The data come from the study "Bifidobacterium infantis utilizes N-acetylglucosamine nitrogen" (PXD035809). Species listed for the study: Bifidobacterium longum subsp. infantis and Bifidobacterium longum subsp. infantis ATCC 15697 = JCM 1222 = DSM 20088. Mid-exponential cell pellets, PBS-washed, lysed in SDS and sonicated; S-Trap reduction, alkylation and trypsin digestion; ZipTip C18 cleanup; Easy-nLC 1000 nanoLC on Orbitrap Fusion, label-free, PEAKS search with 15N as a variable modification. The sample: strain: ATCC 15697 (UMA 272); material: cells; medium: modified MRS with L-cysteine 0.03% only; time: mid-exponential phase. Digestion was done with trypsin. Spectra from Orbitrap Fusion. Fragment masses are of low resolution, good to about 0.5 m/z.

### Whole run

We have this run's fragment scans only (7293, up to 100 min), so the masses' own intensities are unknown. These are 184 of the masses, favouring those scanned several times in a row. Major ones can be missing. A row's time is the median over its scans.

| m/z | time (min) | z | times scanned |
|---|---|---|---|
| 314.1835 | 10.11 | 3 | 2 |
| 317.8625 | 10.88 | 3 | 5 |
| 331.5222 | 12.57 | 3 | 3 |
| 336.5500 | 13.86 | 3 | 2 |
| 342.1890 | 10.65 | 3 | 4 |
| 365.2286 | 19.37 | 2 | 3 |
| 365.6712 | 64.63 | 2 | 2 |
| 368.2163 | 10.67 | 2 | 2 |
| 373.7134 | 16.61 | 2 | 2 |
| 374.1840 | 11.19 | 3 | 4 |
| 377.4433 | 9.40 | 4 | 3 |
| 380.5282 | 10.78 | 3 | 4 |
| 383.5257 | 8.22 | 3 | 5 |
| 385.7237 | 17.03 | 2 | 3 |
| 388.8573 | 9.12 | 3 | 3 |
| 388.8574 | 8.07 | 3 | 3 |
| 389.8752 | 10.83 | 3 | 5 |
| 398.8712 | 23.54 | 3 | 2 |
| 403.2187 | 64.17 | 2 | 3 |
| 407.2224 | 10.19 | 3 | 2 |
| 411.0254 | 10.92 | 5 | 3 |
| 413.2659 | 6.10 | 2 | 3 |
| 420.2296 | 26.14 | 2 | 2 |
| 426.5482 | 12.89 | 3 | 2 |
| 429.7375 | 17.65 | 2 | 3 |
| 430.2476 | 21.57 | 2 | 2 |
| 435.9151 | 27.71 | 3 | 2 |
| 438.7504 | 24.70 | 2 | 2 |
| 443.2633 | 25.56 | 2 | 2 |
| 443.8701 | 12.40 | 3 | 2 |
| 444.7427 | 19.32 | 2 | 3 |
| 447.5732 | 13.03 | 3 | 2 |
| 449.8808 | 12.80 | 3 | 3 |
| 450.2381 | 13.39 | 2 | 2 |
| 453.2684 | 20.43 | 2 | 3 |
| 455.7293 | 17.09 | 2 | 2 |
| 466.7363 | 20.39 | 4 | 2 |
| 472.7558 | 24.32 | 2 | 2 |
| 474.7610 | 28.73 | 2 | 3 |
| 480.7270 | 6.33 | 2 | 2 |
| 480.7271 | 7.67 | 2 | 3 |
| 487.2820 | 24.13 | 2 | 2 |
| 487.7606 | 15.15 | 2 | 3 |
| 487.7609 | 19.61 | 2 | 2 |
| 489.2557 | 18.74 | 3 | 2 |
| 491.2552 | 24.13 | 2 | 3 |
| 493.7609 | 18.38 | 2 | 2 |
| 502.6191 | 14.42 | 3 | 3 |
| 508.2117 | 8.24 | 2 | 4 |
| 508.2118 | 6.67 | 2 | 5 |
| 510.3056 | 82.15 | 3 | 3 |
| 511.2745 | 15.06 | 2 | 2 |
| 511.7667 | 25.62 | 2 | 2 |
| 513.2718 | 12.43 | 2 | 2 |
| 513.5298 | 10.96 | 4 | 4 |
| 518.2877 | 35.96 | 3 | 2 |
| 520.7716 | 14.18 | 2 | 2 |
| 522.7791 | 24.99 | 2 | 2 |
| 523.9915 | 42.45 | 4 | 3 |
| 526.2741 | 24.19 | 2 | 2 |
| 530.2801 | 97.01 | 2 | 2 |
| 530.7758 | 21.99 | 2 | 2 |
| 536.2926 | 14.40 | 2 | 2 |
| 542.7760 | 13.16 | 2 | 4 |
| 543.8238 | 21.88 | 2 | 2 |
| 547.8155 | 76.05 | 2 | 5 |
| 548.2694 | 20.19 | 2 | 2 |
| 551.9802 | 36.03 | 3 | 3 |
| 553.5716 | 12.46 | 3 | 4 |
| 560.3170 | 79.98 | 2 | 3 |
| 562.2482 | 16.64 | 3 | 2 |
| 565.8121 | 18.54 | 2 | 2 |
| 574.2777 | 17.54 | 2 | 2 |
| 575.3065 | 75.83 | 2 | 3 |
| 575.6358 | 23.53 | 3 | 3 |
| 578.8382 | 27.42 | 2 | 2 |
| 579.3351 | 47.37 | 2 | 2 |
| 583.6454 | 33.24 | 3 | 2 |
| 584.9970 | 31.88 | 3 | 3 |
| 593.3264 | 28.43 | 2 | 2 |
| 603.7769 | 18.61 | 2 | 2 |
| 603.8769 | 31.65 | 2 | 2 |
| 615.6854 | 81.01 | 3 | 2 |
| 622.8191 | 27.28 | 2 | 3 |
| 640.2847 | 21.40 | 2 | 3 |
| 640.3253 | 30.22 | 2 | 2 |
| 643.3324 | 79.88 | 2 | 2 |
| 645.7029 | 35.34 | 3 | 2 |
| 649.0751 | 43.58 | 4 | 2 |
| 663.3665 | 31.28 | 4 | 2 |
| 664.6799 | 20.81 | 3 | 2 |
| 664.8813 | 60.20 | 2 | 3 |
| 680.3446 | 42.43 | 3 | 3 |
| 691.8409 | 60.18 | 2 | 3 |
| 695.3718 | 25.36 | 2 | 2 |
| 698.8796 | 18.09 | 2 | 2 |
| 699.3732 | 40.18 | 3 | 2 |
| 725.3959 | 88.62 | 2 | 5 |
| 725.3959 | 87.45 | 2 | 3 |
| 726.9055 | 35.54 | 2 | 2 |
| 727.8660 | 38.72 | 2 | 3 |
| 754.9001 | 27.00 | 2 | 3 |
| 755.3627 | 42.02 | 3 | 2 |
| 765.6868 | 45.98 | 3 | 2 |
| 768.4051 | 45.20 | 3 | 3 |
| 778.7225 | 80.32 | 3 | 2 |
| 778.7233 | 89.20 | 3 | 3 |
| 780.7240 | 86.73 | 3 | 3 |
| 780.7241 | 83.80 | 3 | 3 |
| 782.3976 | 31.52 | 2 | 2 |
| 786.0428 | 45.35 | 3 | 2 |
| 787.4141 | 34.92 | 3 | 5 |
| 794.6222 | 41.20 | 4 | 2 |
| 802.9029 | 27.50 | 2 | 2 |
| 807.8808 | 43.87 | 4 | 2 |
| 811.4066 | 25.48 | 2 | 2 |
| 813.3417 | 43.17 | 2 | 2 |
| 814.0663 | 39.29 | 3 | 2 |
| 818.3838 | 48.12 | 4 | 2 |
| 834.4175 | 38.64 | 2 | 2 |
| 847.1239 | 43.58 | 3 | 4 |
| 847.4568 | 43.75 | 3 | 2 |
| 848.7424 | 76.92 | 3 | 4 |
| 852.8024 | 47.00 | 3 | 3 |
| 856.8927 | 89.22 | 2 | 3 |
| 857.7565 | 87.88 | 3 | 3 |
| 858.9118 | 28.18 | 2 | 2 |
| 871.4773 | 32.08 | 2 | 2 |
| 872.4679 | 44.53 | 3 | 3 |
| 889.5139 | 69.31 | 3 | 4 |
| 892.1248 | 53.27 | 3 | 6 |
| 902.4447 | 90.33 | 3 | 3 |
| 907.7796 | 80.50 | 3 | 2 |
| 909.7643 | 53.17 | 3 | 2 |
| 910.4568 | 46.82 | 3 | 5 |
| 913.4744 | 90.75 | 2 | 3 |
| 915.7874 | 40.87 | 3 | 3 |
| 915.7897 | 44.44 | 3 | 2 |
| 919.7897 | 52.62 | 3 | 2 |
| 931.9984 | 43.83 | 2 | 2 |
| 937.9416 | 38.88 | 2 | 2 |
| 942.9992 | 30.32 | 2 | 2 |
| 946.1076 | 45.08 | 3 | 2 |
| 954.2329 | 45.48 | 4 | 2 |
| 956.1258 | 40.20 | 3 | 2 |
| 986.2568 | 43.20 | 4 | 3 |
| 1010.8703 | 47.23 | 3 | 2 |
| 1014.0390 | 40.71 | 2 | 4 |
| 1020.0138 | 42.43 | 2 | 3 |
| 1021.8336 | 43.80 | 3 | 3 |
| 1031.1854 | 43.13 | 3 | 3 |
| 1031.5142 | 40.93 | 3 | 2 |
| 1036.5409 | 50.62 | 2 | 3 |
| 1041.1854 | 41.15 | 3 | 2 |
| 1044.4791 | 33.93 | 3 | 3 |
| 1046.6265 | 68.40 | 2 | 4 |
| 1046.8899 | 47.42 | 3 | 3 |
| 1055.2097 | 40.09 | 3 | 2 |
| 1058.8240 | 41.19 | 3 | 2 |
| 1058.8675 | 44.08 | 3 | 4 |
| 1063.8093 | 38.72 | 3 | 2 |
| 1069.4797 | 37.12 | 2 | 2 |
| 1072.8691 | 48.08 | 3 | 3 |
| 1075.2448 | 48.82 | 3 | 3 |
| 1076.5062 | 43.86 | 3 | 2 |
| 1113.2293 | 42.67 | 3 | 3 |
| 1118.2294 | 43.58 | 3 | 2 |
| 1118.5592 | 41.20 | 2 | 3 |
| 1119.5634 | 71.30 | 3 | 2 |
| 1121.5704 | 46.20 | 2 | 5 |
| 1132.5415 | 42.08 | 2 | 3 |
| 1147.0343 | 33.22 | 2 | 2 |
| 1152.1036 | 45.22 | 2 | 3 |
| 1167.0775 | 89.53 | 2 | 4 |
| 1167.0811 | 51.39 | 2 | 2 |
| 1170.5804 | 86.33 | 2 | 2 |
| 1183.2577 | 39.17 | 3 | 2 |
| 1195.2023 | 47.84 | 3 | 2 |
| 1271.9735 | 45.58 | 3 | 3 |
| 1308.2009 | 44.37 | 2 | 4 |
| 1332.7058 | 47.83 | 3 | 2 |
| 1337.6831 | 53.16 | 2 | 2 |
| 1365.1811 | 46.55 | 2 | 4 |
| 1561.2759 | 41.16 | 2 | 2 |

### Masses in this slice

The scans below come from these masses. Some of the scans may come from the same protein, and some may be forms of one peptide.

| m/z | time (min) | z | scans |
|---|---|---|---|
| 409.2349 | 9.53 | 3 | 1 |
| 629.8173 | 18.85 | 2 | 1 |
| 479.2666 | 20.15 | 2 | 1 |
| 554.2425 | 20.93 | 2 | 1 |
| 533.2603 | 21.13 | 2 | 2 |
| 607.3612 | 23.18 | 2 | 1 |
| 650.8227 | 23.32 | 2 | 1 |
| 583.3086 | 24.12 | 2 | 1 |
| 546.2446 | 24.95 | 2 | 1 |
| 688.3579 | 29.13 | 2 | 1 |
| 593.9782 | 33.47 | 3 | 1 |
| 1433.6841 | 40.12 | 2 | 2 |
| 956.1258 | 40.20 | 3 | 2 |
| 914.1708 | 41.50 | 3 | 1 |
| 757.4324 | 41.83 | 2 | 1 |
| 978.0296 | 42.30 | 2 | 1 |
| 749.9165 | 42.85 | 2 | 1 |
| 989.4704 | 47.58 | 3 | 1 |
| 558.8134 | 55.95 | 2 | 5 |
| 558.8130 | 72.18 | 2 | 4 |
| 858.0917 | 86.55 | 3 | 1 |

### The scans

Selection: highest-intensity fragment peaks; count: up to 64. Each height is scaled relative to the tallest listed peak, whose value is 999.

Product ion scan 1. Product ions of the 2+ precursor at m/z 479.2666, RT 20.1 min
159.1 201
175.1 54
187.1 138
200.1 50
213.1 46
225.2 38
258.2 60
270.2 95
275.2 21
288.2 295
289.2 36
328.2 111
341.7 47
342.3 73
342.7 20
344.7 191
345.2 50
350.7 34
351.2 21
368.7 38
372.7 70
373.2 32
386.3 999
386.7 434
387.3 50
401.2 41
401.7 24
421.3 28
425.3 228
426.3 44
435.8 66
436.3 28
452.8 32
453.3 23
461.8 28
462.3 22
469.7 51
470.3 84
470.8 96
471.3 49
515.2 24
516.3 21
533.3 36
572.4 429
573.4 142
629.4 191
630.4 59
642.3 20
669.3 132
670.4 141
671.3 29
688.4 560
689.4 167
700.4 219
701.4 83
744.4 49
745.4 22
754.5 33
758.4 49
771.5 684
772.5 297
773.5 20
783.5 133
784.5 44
Candidate: SVAQFHLR
Conf.: 0.99
Fragment annotation: 386.3 -> b4; 771.5 -> y6; 572.4 -> y4; 772.5 -> y6 isotope; 288.2 -> y2; 425.3 -> y3; 700.4 -> y5; 159.1 -> a2; 573.4 -> y4 isotope; 670.4 -> b6; 187.1 -> b2; 783.5 -> b7; 270.2 -> y2-H2O; 470.3 -> p-H2O++; 701.4 -> y5 isotope; 435.8 -> y7++; 258.2 -> b3; 175.1 -> y1; 426.3 -> y3 isotope; 784.5 -> b7 isotope; 533.3 -> b5; 754.5 -> y6-NH3; 671.3 -> b6 isotope; 515.2 -> b5-H2O

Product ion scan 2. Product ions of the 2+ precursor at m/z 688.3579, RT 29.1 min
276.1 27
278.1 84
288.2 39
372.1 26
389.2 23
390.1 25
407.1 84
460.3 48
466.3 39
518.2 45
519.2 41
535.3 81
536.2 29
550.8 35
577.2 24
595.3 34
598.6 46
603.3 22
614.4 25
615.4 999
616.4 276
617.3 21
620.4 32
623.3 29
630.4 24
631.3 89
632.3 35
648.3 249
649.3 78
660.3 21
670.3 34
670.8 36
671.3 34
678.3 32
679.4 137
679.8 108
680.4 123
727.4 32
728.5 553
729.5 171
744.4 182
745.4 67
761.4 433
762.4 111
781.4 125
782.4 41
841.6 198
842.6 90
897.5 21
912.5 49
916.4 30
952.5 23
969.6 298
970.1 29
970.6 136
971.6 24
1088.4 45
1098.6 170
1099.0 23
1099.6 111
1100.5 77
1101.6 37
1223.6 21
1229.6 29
Candidate: YNEQIIPELEK
Conf.: 0.99
Fragment annotation: 615.4 -> y5; 728.5 -> y6; 761.4 -> b6; 969.6 -> y8; 616.4 -> y5 isotope; 648.3 -> b5; 841.6 -> y7; 744.4 -> b6-NH3; 729.5 -> y6 isotope; 1098.6 -> y9; 679.4 -> p-H2O++; 762.4 -> b6 isotope; 842.6 -> y7 isotope; 631.3 -> b5-NH3; 407.1 -> b3; 278.1 -> b2; 535.3 -> b4; 649.3 -> b5 isotope; 1100.5 -> b9; 745.4 -> b6-NH3 isotope; 518.2 -> b4-NH3; 1101.6 -> b9 isotope; 632.3 -> b5-NH3 isotope; 620.4 -> a5; 536.2 -> b4 isotope; 1229.6 -> b10; 276.1 -> y2; 390.1 -> b3-NH3; 630.4 -> b5-H2O; 952.5 -> y8-NH3

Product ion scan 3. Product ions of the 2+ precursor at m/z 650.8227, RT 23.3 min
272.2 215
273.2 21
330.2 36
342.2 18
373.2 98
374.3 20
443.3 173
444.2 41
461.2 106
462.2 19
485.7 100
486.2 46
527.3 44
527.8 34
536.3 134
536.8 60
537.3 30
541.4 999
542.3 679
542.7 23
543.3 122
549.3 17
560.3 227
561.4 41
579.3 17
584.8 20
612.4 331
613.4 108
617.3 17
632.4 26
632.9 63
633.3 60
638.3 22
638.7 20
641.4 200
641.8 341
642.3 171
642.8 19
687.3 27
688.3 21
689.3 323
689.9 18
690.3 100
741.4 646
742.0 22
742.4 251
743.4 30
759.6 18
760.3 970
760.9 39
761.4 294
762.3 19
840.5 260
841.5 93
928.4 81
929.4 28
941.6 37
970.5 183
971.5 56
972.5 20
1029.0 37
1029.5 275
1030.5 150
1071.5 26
Candidate: (ac)-TDTTVEAPATPR
Conf.: 0.99
Fragment annotation: 541.4 -> y5; 760.3 -> b7; 741.4 -> y7; 641.8 -> p-H2O++; 612.4 -> y6; 689.3 -> b6; 1029.5 -> b10; 840.5 -> y8; 560.3 -> b5; 272.2 -> y2; 443.3 -> b4-H2O; 1030.5 -> b10 isotope; 613.4 -> y6 isotope; 461.2 -> b4; 373.2 -> y3; 841.5 -> y8 isotope; 928.4 -> b9; 561.4 -> b5 isotope; 941.6 -> y9; 929.4 -> b9 isotope; 374.3 -> y3 isotope; 462.2 -> b4 isotope

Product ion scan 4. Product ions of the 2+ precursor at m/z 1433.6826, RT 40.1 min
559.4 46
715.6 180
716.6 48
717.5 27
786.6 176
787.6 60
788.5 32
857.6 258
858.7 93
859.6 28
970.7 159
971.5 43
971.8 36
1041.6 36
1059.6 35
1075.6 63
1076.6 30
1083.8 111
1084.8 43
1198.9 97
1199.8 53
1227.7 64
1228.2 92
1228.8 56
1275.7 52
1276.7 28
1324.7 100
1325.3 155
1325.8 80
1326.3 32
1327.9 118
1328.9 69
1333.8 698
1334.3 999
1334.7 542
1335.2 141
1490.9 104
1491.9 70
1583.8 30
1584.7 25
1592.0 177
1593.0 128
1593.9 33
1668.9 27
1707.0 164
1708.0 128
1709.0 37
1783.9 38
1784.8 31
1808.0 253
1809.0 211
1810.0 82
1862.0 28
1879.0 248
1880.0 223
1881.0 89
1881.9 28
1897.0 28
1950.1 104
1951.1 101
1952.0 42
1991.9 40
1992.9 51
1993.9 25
Candidate: SLPDGEGFNAATDTYEDLLAAGVTDPVK
Conf.: 0.99
Fragment annotation: 1333.8 -> y26++; 857.6 -> y9; 1808.0 -> y17; 1879.0 -> y18 or b18-H2O; 1809.0 -> y17 isotope; 715.6 -> y7; 1592.0 -> y15; 786.6 -> y8; 1707.0 -> y16; 970.7 -> y10; 1593.0 -> y15 isotope; 1708.0 -> y16 isotope; 1327.9 -> y13; 1083.8 -> y11; 1490.9 -> y14; 1950.1 -> y19; 1951.1 -> y19 isotope; 1324.7 -> y26-H2O++; 1198.9 -> y12; 858.7 -> y9 isotope; 1491.9 -> y14 isotope; 1328.9 -> y13 isotope; 1227.7 -> y24++; 787.6 -> y8 isotope; 1199.8 -> y12 isotope; 1275.7 -> b13; 716.6 -> y7 isotope; 559.4 -> y5; 1084.8 -> y11 isotope; 1991.9 -> b19-H2O; 1783.9 -> b17; 1041.6 -> b11-H2O; 1059.6 -> b11; 1784.8 -> b17 isotope; 1897.0 -> b18; 1276.7 -> b13 isotope; 1668.9 -> b16

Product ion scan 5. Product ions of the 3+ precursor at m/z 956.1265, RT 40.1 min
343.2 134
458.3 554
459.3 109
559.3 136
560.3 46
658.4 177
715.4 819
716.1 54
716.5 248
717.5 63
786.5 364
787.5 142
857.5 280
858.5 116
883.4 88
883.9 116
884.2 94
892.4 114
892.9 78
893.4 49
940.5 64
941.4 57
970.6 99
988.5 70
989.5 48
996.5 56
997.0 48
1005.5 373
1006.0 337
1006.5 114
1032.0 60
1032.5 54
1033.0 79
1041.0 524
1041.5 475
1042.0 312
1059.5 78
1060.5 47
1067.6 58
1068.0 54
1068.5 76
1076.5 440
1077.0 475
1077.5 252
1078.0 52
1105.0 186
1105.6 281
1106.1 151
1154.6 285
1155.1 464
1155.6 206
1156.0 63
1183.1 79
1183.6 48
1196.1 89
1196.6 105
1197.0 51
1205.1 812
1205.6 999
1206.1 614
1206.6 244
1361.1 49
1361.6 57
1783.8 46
The same neutral mass as scan 4, at another charge and at about the same time. Shared peaks include scan 4's b11, b17, y5, y7, y8, y9 and y10.
Candidate: SLPDGEGFNAATDTYEDLLAAGVTDPVK
Conf.: 0.90
Fragment annotation: 715.4 -> y7; 1205.1 -> b24++; 458.3 -> y4; 1041.0 -> b20++; 1076.5 -> b21++; 1005.5 -> b19++; 786.5 -> y8; 1154.6 -> b23++; 857.5 -> y9; 1105.0 -> b22++; 658.4 -> y6; 787.5 -> y8 isotope; 559.3 -> y5; 343.2 -> y3; 858.5 -> y9 isotope; 892.4 -> b17++; 459.3 -> y4 isotope; 970.6 -> y10; 1196.1 -> b24-H2O++; 883.4 -> b17-H2O++; 1059.5 -> b11; 988.5 -> b10; 1032.0 -> b20-H2O++; 1067.6 -> b21-H2O++; 996.5 -> b19-H2O++; 989.5 -> b10 isotope; 1060.5 -> b11 isotope; 560.3 -> y5 isotope; 1783.8 -> b17

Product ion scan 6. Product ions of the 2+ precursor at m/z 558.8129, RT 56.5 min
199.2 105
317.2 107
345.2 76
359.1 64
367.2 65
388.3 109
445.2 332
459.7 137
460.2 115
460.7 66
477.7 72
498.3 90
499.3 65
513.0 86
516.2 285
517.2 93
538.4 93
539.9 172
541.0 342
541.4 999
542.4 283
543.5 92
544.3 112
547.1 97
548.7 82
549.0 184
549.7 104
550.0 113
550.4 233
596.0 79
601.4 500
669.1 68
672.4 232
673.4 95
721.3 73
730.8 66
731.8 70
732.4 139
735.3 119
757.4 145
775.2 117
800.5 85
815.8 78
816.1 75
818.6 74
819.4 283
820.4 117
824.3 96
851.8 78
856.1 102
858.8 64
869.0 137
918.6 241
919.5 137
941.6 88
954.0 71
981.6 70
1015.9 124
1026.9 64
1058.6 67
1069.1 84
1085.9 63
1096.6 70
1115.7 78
Candidate: VVVSMGVGAAAR
Conf.: 0.99
Fragment annotation: 601.4 -> y7; 445.2 -> y5; 516.2 -> b5; 819.4 -> y9; 918.6 -> y10; 672.4 -> b7; 732.4 -> y8; 919.5 -> y10 isotope; 459.7 -> y10++; 820.4 -> y9 isotope; 544.3 -> y6; 388.3 -> y4; 317.2 -> y3; 199.2 -> b2; 549.7 -> p-H2O++; 673.4 -> b7 isotope; 517.2 -> b5 isotope; 498.3 -> b5-H2O; 800.5 -> b9; 367.2 -> b4-H2O

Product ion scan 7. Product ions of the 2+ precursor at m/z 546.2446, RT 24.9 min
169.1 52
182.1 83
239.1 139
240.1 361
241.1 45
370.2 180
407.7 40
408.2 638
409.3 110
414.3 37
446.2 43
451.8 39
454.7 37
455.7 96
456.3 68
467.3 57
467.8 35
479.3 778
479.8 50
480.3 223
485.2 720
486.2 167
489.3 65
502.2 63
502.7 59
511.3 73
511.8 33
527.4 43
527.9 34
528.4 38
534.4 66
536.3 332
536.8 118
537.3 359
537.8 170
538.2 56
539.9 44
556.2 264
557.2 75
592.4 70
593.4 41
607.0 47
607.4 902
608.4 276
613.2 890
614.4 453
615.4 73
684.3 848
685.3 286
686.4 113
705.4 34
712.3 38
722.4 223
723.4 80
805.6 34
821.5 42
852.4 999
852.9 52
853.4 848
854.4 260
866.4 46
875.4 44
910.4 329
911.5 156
Candidate: PAAPAAGADMGY
Conf.: 0.99
Fragment annotation: 852.4 -> y9; 607.4 -> b8; 613.2 -> y6; 684.3 -> y7; 479.3 -> b6; 485.2 -> y4; 408.2 -> b5; 614.4 -> y6 isotope; 240.1 -> b3; 537.3 -> p-H2O++; 536.3 -> b7; 910.4 -> b11; 685.3 -> y7 isotope; 608.4 -> b8 isotope; 556.2 -> y5; 722.4 -> b9; 370.2 -> y3; 486.2 -> y4 isotope; 911.5 -> b11 isotope; 239.1 -> y2; 409.3 -> b5 isotope; 182.1 -> y1; 723.4 -> b9 isotope; 557.2 -> y5 isotope; 467.3 -> y4-H2O; 169.1 -> b2

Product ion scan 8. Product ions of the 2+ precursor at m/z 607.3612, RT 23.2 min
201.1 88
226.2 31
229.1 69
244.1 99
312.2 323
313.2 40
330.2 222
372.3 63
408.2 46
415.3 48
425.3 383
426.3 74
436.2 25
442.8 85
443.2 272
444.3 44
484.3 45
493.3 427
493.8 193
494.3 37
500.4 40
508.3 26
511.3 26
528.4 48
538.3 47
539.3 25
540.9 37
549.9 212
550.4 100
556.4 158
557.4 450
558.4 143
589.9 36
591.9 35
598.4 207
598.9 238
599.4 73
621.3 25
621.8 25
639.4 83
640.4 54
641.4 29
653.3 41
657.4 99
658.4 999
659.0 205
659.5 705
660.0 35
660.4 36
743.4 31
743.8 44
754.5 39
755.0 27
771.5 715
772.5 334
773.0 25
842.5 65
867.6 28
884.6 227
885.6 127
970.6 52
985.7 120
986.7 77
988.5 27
Candidate: DLTLITGQKPK
Conf.: 0.99
Fragment annotation: 658.4 -> y6; 771.5 -> y7; 557.4 -> y5; 493.3 -> y9++; 425.3 -> b4-H2O; 772.5 -> y7 isotope; 312.2 -> b3-H2O; 443.2 -> b4; 884.6 -> y8; 330.2 -> b3; 549.9 -> y10++; 598.4 -> p-H2O++; 556.4 -> b5; 558.4 -> y5 isotope; 885.6 -> y8 isotope; 985.7 -> y9; 657.4 -> b6; 244.1 -> y2; 201.1 -> a2; 442.8 -> y8++; 639.4 -> b6-H2O; 986.7 -> y9 isotope; 229.1 -> b2; 842.5 -> b8; 372.3 -> y3; 970.6 -> b9; 528.4 -> a5; 415.3 -> a4; 538.3 -> b5-H2O; 444.3 -> b4 isotope; 500.4 -> y4; 754.5 -> y7-NH3; 226.2 -> y2-H2O; 867.6 -> y8-NH3

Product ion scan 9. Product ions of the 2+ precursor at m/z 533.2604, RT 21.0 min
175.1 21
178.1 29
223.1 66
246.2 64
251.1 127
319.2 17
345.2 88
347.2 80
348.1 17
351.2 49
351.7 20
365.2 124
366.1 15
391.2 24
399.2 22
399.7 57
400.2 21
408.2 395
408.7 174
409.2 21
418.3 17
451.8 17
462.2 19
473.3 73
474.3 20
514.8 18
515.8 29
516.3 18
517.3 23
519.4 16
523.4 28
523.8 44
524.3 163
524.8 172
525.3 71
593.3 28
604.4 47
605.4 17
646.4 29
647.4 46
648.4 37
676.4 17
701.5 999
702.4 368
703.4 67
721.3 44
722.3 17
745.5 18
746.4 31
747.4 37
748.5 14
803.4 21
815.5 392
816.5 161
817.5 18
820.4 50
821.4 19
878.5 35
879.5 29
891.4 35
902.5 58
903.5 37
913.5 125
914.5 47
Candidate: YSNPMQVAR
Conf.: 0.99
Fragment annotation: 701.5 -> y6; 408.2 -> y7++; 815.5 -> y7; 702.4 -> y6 isotope; 524.3 -> p-H2O++; 816.5 -> y7 isotope; 251.1 -> b2; 365.2 -> b3; 345.2 -> y3; 347.2 -> b3-H2O; 473.3 -> y4; 223.1 -> a2; 246.2 -> y2; 902.5 -> y8; 820.4 -> b7; 351.2 -> y6++; 604.4 -> y5; 721.3 -> b6; 903.5 -> y8 isotope; 891.4 -> b8; 593.3 -> b5; 803.4 -> b7-NH3; 175.1 -> y1; 474.3 -> y4 isotope; 821.4 -> b7 isotope; 462.2 -> b4; 605.4 -> y5 isotope; 722.3 -> b6 isotope; 366.1 -> b3 isotope

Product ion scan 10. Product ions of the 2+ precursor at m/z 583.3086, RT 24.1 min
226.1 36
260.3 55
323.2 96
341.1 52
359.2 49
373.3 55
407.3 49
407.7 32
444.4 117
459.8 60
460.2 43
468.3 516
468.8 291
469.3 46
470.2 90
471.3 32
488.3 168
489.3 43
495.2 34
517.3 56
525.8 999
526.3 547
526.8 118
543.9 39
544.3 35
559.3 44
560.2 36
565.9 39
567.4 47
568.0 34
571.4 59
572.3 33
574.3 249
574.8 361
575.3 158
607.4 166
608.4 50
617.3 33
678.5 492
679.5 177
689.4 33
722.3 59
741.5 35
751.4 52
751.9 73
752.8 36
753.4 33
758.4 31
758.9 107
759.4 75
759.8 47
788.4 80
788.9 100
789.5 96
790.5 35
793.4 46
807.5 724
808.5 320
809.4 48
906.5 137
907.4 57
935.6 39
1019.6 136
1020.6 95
Candidate: DDKEAYALLK
Conf.: 0.99
Fragment annotation: 525.8 -> y9++; 807.5 -> y7; 468.3 -> y8++; 678.5 -> y6; 574.8 -> p-H2O++; 808.5 -> y7 isotope; 679.5 -> y6 isotope; 488.3 -> b4; 607.4 -> y5; 906.5 -> b8; 1019.6 -> b9; 444.4 -> y4; 789.5 -> y7-H2O; 1020.6 -> b9 isotope; 470.2 -> b4-H2O; 722.3 -> b6; 907.4 -> b8 isotope; 373.3 -> y3; 260.3 -> y2; 341.1 -> b3-H2O; 608.4 -> y5 isotope; 359.2 -> b3; 793.4 -> b7; 559.3 -> b5; 460.2 -> a4; 489.3 -> b4 isotope; 935.6 -> y8

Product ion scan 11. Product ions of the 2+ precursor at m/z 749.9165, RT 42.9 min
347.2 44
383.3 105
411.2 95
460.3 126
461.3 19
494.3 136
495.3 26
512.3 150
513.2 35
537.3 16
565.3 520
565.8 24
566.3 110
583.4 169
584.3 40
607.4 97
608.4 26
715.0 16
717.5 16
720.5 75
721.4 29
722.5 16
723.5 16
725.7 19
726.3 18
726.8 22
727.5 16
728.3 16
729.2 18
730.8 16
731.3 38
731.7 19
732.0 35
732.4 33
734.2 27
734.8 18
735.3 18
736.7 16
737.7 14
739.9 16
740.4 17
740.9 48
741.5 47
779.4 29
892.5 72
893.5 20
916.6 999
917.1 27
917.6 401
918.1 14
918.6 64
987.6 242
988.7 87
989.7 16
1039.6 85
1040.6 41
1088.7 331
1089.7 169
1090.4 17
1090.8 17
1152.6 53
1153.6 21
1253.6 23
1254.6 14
Candidate: (pyro)-QEGITAPVLFLTAR
Conf.: 0.99
Fragment annotation: 916.6 -> y8; 565.3 -> b6-H2O; 1088.7 -> y10; 987.6 -> y9; 1089.7 -> y10 isotope; 583.4 -> b6; 512.3 -> b5; 494.3 -> b5-H2O; 460.3 -> y4; 383.3 -> a4; 607.4 -> y5; 411.2 -> b4; 988.7 -> y9 isotope; 1039.6 -> b10; 720.5 -> y6; 892.5 -> b9; 1152.6 -> b11; 740.9 -> p-H2O++; 347.2 -> y3; 1040.6 -> b10 isotope; 584.3 -> b6 isotope; 513.2 -> b5 isotope; 721.4 -> y6 isotope; 779.4 -> b8; 608.4 -> y5 isotope; 1253.6 -> b12; 1153.6 -> b11 isotope; 893.5 -> b9 isotope; 461.3 -> y4 isotope; 1254.6 -> b12 isotope

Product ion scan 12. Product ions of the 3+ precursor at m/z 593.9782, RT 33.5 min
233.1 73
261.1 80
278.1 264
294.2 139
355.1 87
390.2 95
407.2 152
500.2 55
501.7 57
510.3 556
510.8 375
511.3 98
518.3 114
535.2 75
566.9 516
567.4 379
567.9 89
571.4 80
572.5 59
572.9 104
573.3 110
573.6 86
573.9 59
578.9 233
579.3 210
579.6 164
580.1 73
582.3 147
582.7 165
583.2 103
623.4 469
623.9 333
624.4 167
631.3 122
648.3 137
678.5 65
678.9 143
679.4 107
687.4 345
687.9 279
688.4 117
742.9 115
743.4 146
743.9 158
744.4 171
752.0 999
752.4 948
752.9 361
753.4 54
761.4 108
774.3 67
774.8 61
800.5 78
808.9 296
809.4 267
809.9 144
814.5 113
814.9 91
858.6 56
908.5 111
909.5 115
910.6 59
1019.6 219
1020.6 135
Against scan 2, the neutral mass is about 404.21 Da heavier. Shared peaks include scan 2's b2, b3, b4, b5 and b6. Shifted by that mass: that scan's y5 to 1019.6 (y8 here).
Candidate: YNEQIIPELEKEFK
Conf.: 0.99
Fragment annotation: 752.0 -> y12++; 510.3 -> y8++; 566.9 -> y9++; 623.4 -> y10++; 687.4 -> y11++; 278.1 -> b2; 1019.6 -> y8; 743.9 -> b12++; 407.2 -> b3; 294.2 -> y2; 648.3 -> b5; 1020.6 -> y8 isotope; 631.3 -> b5-NH3; 518.3 -> b4-NH3; 761.4 -> b6; 679.4 -> b11++; 390.2 -> b3-NH3; 261.1 -> b2-NH3; 535.2 -> b4; 678.5 -> y11-H2O++; 858.6 -> b7

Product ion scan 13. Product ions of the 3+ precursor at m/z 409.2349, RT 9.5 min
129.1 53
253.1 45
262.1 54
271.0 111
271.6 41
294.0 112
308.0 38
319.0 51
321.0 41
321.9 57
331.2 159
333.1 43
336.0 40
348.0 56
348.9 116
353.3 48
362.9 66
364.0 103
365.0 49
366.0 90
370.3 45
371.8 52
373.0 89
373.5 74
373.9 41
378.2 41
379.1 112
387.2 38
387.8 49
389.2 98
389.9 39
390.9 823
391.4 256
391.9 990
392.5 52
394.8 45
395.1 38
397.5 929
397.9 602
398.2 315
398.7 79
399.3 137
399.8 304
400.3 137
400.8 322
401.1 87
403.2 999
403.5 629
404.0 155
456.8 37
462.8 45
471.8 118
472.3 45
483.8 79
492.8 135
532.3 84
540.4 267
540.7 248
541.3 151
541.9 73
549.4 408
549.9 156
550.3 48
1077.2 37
Candidate: KLGATVDKEHK
Conf.: 0.99
Fragment annotation: 403.2 -> p-H2O+++; 549.4 -> y10++; 398.2 -> b8-H2O++; 540.4 -> b10++ or y10-H2O++; 492.8 -> y9++; 471.8 -> b9++; 271.0 -> y4++ or a3; 129.1 -> y1-H2O; 370.3 -> b4; 378.2 -> y6++; 395.1 -> y3-H2O

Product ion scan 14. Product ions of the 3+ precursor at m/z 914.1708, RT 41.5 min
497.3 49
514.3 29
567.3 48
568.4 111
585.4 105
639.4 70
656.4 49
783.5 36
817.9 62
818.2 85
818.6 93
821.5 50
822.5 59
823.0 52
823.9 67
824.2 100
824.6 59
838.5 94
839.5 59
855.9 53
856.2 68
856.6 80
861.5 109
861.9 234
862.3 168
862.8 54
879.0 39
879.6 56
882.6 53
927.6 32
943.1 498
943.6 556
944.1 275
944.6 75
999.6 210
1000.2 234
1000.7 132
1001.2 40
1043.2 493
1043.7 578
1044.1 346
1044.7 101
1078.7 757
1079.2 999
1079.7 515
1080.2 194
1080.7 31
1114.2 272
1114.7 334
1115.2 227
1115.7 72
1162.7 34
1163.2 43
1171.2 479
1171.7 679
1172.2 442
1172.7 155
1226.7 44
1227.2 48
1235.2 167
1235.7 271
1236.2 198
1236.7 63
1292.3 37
Candidate: SALQNAASIAGLFLTTEAVVANKPEPK
Conf.: 0.90
Fragment annotation: 1078.7 -> y21++; 943.1 -> y18++; 1043.2 -> y20++; 1171.2 -> y23++; 1114.2 -> y22++; 861.9 -> y25+++; 999.6 -> y19++; 1235.2 -> y24++; 568.4 -> b6-NH3; 585.4 -> b6; 824.2 -> y24+++; 838.5 -> b9-H2O; 856.6 -> b9; 822.5 -> y15++; 839.5 -> b9-H2O isotope; 882.6 -> y8; 497.3 -> b5-NH3; 656.4 -> b7; 567.3 -> b6-H2O; 879.0 -> y16++; 783.5 -> y7; 927.6 -> b10; 514.3 -> b5

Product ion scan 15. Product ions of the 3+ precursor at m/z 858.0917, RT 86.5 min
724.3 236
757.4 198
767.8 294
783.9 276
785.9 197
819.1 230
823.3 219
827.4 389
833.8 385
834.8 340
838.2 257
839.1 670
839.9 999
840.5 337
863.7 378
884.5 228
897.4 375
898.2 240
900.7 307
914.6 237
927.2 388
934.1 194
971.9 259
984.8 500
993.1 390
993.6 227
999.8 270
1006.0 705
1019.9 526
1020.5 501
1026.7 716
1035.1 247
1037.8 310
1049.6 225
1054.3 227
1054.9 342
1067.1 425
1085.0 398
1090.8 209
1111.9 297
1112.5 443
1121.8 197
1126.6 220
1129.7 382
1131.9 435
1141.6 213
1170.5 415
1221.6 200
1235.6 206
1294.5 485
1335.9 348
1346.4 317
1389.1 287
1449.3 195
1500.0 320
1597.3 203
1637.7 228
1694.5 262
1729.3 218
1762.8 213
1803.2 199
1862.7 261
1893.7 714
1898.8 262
Candidate: unidentified

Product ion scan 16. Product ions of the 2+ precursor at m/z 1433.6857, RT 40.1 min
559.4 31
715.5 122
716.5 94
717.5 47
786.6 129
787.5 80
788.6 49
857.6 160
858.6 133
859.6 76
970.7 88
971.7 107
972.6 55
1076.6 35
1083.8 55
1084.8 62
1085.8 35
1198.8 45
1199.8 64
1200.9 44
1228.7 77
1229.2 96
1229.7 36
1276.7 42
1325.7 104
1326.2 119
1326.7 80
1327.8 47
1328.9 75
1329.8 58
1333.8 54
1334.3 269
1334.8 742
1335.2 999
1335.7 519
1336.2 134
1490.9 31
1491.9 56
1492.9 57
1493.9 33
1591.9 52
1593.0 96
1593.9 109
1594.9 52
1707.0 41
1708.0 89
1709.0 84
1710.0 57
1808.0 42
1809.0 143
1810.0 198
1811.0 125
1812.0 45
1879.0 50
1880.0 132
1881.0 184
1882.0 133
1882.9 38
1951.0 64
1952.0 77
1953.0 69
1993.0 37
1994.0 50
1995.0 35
Same neutral mass as scan 5, in a different charge state and at about the same time. Shared peaks include scan 5's y5, y7, y8, y9 and y10.
Candidate: SLPDGEGFNAATDTYEDLLAAGVTDPVK
Conf.: 0.90
Fragment annotation: 1881.0 -> b18-NH3 isotope; 857.6 -> y9; 1880.0 -> b18-NH3; 786.6 -> y8; 715.5 -> y7; 971.7 -> b10-NH3; 970.7 -> y10; 787.5 -> y8 isotope; 1083.8 -> y11; 972.6 -> b10-NH3 isotope; 1333.8 -> y26++; 1591.9 -> y15; 1994.0 -> b19-NH3 isotope; 1198.8 -> y12; 1808.0 -> y17; 1707.0 -> y16; 1993.0 -> b19-NH3; 559.4 -> y5; 1490.9 -> y14

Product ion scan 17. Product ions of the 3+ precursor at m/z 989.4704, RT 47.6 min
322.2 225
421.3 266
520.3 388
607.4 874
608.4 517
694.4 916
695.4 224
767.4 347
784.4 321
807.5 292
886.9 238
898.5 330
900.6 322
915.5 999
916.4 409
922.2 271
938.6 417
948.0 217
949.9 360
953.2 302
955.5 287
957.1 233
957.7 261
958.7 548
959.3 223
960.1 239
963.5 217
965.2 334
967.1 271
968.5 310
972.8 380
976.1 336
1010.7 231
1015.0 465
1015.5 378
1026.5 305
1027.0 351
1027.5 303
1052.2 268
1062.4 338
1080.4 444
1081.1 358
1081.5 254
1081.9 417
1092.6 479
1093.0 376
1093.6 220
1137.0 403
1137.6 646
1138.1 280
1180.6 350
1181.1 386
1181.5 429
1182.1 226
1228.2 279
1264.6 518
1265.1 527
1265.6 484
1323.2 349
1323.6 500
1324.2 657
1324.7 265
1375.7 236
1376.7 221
Candidate: AEDVVGNVMPDDMVGELDAAMLSSVVFR
Conf.: 0.90
Fragment annotation: 915.5 -> b9; 694.4 -> y6; 607.4 -> y5; 1264.6 -> b25-H2O++; 1015.0 -> b20++; 1080.4 -> b21++ or y10; 938.6 -> y8; 916.4 -> b9 isotope; 1137.0 -> b22++; 520.3 -> y4; 1180.6 -> b23++; 1323.2 -> b26++; 898.5 -> b9-NH3; 784.4 -> b8; 1026.5 -> y19++; 807.5 -> y7; 421.3 -> y3; 322.2 -> y2; 695.4 -> y6 isotope

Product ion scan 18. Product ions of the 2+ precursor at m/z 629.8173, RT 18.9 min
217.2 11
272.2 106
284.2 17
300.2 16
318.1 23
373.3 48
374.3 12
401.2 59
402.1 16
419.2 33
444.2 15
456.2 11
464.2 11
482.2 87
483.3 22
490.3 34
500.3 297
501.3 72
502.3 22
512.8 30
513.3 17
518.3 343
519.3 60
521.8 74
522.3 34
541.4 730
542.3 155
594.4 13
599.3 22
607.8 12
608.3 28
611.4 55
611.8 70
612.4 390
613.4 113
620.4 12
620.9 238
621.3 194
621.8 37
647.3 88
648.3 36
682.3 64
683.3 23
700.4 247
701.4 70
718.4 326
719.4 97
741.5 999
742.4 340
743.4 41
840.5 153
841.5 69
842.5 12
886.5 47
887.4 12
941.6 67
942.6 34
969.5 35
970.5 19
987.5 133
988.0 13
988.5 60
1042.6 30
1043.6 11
Relative to scan 3, the neutral mass is about 42.01 Da lighter. Shared peaks include that scan's y2, y3, y5, y6, y7, y8 and y9. Moved by the same mass: that scan's b4 to 419.2, b5 to 518.3, b6 to 647.3, b7 to 718.4, b9 to 886.5.
Candidate: TDTTVEAPATPR
Conf.: 0.99
Fragment annotation: 741.5 -> y7; 541.4 -> y5; 612.4 -> y6; 518.3 -> b5; 742.4 -> y7 isotope; 718.4 -> b7; 500.3 -> b5-H2O; 700.4 -> b7-H2O; 620.9 -> p-H2O++; 542.3 -> y5 isotope; 840.5 -> y8; 987.5 -> b10; 613.4 -> y6 isotope; 272.2 -> y2; 719.4 -> b7 isotope; 647.3 -> b6; 521.8 -> y10++; 841.5 -> y8 isotope; 941.6 -> y9; 519.3 -> b5 isotope; 401.2 -> b4-H2O; 373.3 -> y3; 886.5 -> b9; 648.3 -> b6 isotope; 969.5 -> b10-H2O; 490.3 -> a5; 942.6 -> y9 isotope; 419.2 -> b4; 1042.6 -> y10; 318.1 -> b3; 970.5 -> b10-H2O isotope; 402.1 -> b4-H2O isotope; 887.4 -> b9 isotope; 374.3 -> y3 isotope; 1043.6 -> y10 isotope; 217.2 -> b2

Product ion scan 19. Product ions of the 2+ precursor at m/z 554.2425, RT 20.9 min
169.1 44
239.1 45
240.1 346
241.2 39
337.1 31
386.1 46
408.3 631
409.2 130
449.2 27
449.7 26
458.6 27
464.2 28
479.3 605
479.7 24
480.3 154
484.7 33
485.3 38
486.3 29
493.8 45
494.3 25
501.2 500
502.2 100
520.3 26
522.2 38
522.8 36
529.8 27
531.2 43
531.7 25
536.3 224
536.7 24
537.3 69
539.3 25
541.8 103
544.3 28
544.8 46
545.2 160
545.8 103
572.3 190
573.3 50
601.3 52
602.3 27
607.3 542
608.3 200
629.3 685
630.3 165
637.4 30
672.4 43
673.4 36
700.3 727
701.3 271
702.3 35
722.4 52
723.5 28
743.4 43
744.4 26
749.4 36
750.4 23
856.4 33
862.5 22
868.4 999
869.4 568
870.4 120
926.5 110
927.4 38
Against scan 7, the neutral mass is about 16.00 Da heavier. The peaks in common include that scan's b2, b3, b5, b6, b7, b8, b9 and y2. Moved by the same mass: that scan's b11 to 926.5, y3 to 386.1, y4 to 501.2, y5 to 572.3, y6 to 629.3.
Candidate: PAAPAAGADM(ox)GY
Conf.: 0.99
Fragment annotation: 868.4 -> y9; 700.3 -> y7; 629.3 -> y6; 408.3 -> b5; 479.3 -> b6; 607.3 -> b8; 501.2 -> y4; 240.1 -> b3; 701.3 -> y7 isotope; 536.3 -> b7; 608.3 -> b8 isotope; 572.3 -> y5; 630.3 -> y6 isotope; 545.2 -> p-H2O++; 409.2 -> b5 isotope; 926.5 -> b11; 502.2 -> y4 isotope; 722.4 -> b9; 573.3 -> y5 isotope; 386.1 -> y3; 239.1 -> y2; 169.1 -> b2; 927.4 -> b11 isotope; 337.1 -> b4; 723.5 -> b9 isotope

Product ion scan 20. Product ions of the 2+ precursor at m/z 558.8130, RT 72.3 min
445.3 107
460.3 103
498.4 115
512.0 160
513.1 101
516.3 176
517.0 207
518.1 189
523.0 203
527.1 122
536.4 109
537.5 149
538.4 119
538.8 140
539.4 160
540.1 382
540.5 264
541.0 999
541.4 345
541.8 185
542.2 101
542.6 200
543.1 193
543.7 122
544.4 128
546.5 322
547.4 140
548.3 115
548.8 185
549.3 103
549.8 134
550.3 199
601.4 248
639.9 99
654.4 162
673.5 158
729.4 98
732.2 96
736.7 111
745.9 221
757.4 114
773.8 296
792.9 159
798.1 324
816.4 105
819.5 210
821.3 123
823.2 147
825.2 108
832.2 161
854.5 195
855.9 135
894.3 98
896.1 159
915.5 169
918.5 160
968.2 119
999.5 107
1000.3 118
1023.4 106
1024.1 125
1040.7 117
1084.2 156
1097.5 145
The same precursor as scan 6, but 16 min later. Shared peaks include scan 6's b5, y5, y6, y7, y9 and y10.
Candidate: VVVSMGVGAAAR
Conf.: 0.90
Fragment annotation: 601.4 -> y7; 819.5 -> y9; 516.3 -> b5; 654.4 -> b7-H2O; 918.5 -> y10; 544.4 -> y6; 498.4 -> b5-H2O; 445.3 -> y5; 729.4 -> b8

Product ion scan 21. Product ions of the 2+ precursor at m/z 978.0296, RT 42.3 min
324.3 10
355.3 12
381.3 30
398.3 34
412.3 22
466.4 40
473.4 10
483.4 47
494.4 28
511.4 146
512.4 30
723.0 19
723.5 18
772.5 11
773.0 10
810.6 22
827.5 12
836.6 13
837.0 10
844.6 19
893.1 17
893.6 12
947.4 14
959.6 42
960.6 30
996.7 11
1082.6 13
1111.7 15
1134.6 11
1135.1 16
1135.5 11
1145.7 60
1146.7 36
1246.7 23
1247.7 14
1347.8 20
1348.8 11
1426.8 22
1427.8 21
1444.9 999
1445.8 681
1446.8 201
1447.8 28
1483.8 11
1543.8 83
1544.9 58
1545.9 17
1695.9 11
Candidate: LGLQVPTTWDELENVLK
Conf.: 0.99
Fragment annotation: 1444.9 -> y12; 1445.8 -> y12 isotope; 511.4 -> b5; 1543.8 -> y13; 1145.7 -> y9; 1544.9 -> y13 isotope; 483.4 -> a5; 959.6 -> y8; 1146.7 -> y9 isotope; 960.6 -> y8 isotope; 512.4 -> b5 isotope; 494.4 -> b5-NH3; 1246.7 -> y10; 412.3 -> b4; 810.6 -> b8; 1426.8 -> y12-H2O; 844.6 -> y7; 1111.7 -> b10; 1247.7 -> y10 isotope; 473.4 -> y4

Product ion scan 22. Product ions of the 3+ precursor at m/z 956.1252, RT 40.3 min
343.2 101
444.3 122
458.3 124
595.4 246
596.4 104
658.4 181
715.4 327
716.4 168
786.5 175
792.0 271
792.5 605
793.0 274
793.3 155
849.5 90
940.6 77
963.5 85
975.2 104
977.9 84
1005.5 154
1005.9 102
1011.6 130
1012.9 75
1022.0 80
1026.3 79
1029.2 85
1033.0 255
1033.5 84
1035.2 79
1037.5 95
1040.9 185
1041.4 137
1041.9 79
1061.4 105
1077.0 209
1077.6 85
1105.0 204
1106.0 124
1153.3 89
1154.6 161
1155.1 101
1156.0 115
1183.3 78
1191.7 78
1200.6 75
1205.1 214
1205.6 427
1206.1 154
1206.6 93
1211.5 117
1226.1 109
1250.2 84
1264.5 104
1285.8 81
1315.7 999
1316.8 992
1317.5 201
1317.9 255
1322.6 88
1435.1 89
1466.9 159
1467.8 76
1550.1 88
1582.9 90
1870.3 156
Same precursor as scan 5 and at about the same time. The peaks in common include that scan's b22++, b23++, b24++, y3, y4, y6, y7 and y8.
Candidate: SLPDGEGFNAATDTYEDLLAAGVTDPVK
Conf.: 0.90
Fragment annotation: 715.4 -> y7; 1033.0 -> y20++; 1205.1 -> b24++; 1105.0 -> b22++; 1040.9 -> b20++; 658.4 -> y6; 786.5 -> y8; 716.4 -> y7 isotope; 1154.6 -> b23++; 1005.5 -> b19++; 458.3 -> y4; 343.2 -> y3

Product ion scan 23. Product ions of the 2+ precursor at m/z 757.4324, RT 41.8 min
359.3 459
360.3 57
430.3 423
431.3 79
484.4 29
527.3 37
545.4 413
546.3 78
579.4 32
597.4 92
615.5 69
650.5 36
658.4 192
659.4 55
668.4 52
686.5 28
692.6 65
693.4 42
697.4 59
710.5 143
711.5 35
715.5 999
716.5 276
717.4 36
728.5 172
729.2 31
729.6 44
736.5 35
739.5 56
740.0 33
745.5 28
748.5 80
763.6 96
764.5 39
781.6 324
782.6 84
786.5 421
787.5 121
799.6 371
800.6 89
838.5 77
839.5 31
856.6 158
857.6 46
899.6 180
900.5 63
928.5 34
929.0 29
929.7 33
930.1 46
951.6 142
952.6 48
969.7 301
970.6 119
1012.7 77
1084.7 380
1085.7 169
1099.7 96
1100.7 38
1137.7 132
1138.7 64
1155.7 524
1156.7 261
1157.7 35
Candidate: STLLSLLAGLDAPSR
Conf.: 0.99
Fragment annotation: 715.5 -> y7; 1155.7 -> b12; 359.3 -> y3; 430.3 -> y4; 786.5 -> y8; 545.4 -> y5; 1084.7 -> b11; 799.6 -> b8; 781.6 -> b8-H2O; 969.7 -> b10; 716.5 -> y7 isotope; 1156.7 -> b12 isotope; 658.4 -> y6; 899.6 -> y9; 728.5 -> b7; 1085.7 -> b11 isotope; 856.6 -> b9; 710.5 -> b7-H2O; 951.6 -> b10-H2O; 1137.7 -> b12-H2O; 787.5 -> y8 isotope; 970.6 -> b10 isotope; 1099.7 -> y11; 597.4 -> b6-H2O; 800.6 -> b8 isotope; 782.6 -> b8-H2O isotope; 748.5 -> p-H2O++; 431.3 -> y4 isotope; 546.3 -> y5 isotope; 838.5 -> b9-H2O; 1012.7 -> y10; 615.5 -> b6; 1138.7 -> b12-H2O isotope; 900.5 -> y9 isotope; 697.4 -> y7-H2O; 360.3 -> y3 isotope; 659.4 -> y6 isotope; 952.6 -> b10-H2O isotope; 857.6 -> b9 isotope; 1100.7 -> y11 isotope; 527.3 -> y5-H2O; 711.5 -> b7-H2O isotope; 839.5 -> b9-H2O isotope; 484.4 -> b5-H2O

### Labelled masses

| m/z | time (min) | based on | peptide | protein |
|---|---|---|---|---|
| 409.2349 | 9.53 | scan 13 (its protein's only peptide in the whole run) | KLGATVDKEHK | murA (rests on one peptide) |
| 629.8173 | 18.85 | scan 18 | TDTTVEAPATPR | rplE |
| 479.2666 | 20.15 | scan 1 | SVAQFHLR | rplE |
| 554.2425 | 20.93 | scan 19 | PAAPAAGADM(ox)GY | groEL |
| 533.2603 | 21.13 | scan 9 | YSNPMQVAR | rplE |
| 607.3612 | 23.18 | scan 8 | DLTLITGQKPK | rplE |
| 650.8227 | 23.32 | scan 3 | (ac)-TDTTVEAPATPR | rplE |
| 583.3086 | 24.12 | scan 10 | DDKEAYALLK | rplE |
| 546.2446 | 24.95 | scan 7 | PAAPAAGADMGY | groEL |
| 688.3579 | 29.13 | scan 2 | YNEQIIPELEK | rplE |
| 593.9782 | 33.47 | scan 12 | YNEQIIPELEKEFK | rplE |
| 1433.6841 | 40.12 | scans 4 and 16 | SLPDGEGFNAATDTYEDLLAAGVTDPVK | groEL |
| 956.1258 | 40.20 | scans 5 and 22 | SLPDGEGFNAATDTYEDLLAAGVTDPVK | groEL |
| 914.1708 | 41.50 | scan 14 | SALQNAASIAGLFLTTEAVVANKPEPK | groEL |
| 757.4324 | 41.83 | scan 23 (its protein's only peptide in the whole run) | STLLSLLAGLDAPSR | ABC transporter related (B7GUQ4) (rests on one peptide) |
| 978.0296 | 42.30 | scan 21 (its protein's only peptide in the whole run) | LGLQVPTTWDELENVLK | Extracellular solute-binding protein, family 1 (B7GNQ3) (rests on one peptide) |
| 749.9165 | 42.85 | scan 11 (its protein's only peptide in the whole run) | (pyro)-QEGITAPVLFLTAR | Two component transcriptional regulator, winged helix family (B7GPS1) (rests on one peptide) |
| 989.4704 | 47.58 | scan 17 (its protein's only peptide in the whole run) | AEDVVGNVMPDDMVGELDAAMLSSVVFR | histidine kinase (B7GTE0) (rests on one peptide) |
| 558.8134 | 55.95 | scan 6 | VVVSMGVGAAAR | rplE |
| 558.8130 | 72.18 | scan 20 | VVVSMGVGAAAR | rplE |
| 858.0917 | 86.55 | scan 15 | unassigned | - |

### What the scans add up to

- Scans 1, 2, 3, 6, 8, 9, 10, 12, 18 and 20: 8 peptides of Large ribosomal subunit protein uL5 (rplE, B7GNC8). These scans cover residues 2-13, 18-40, 44-55, 66-76, 83-90 and 172-181 of its 190 residues.
- Scans 4, 5, 7, 14, 16, 19 and 22: 3 peptides of Chaperonin GroEL (groEL, B7GPR8). These scans cover residues 472-499 and 503-541 of its 541 residues.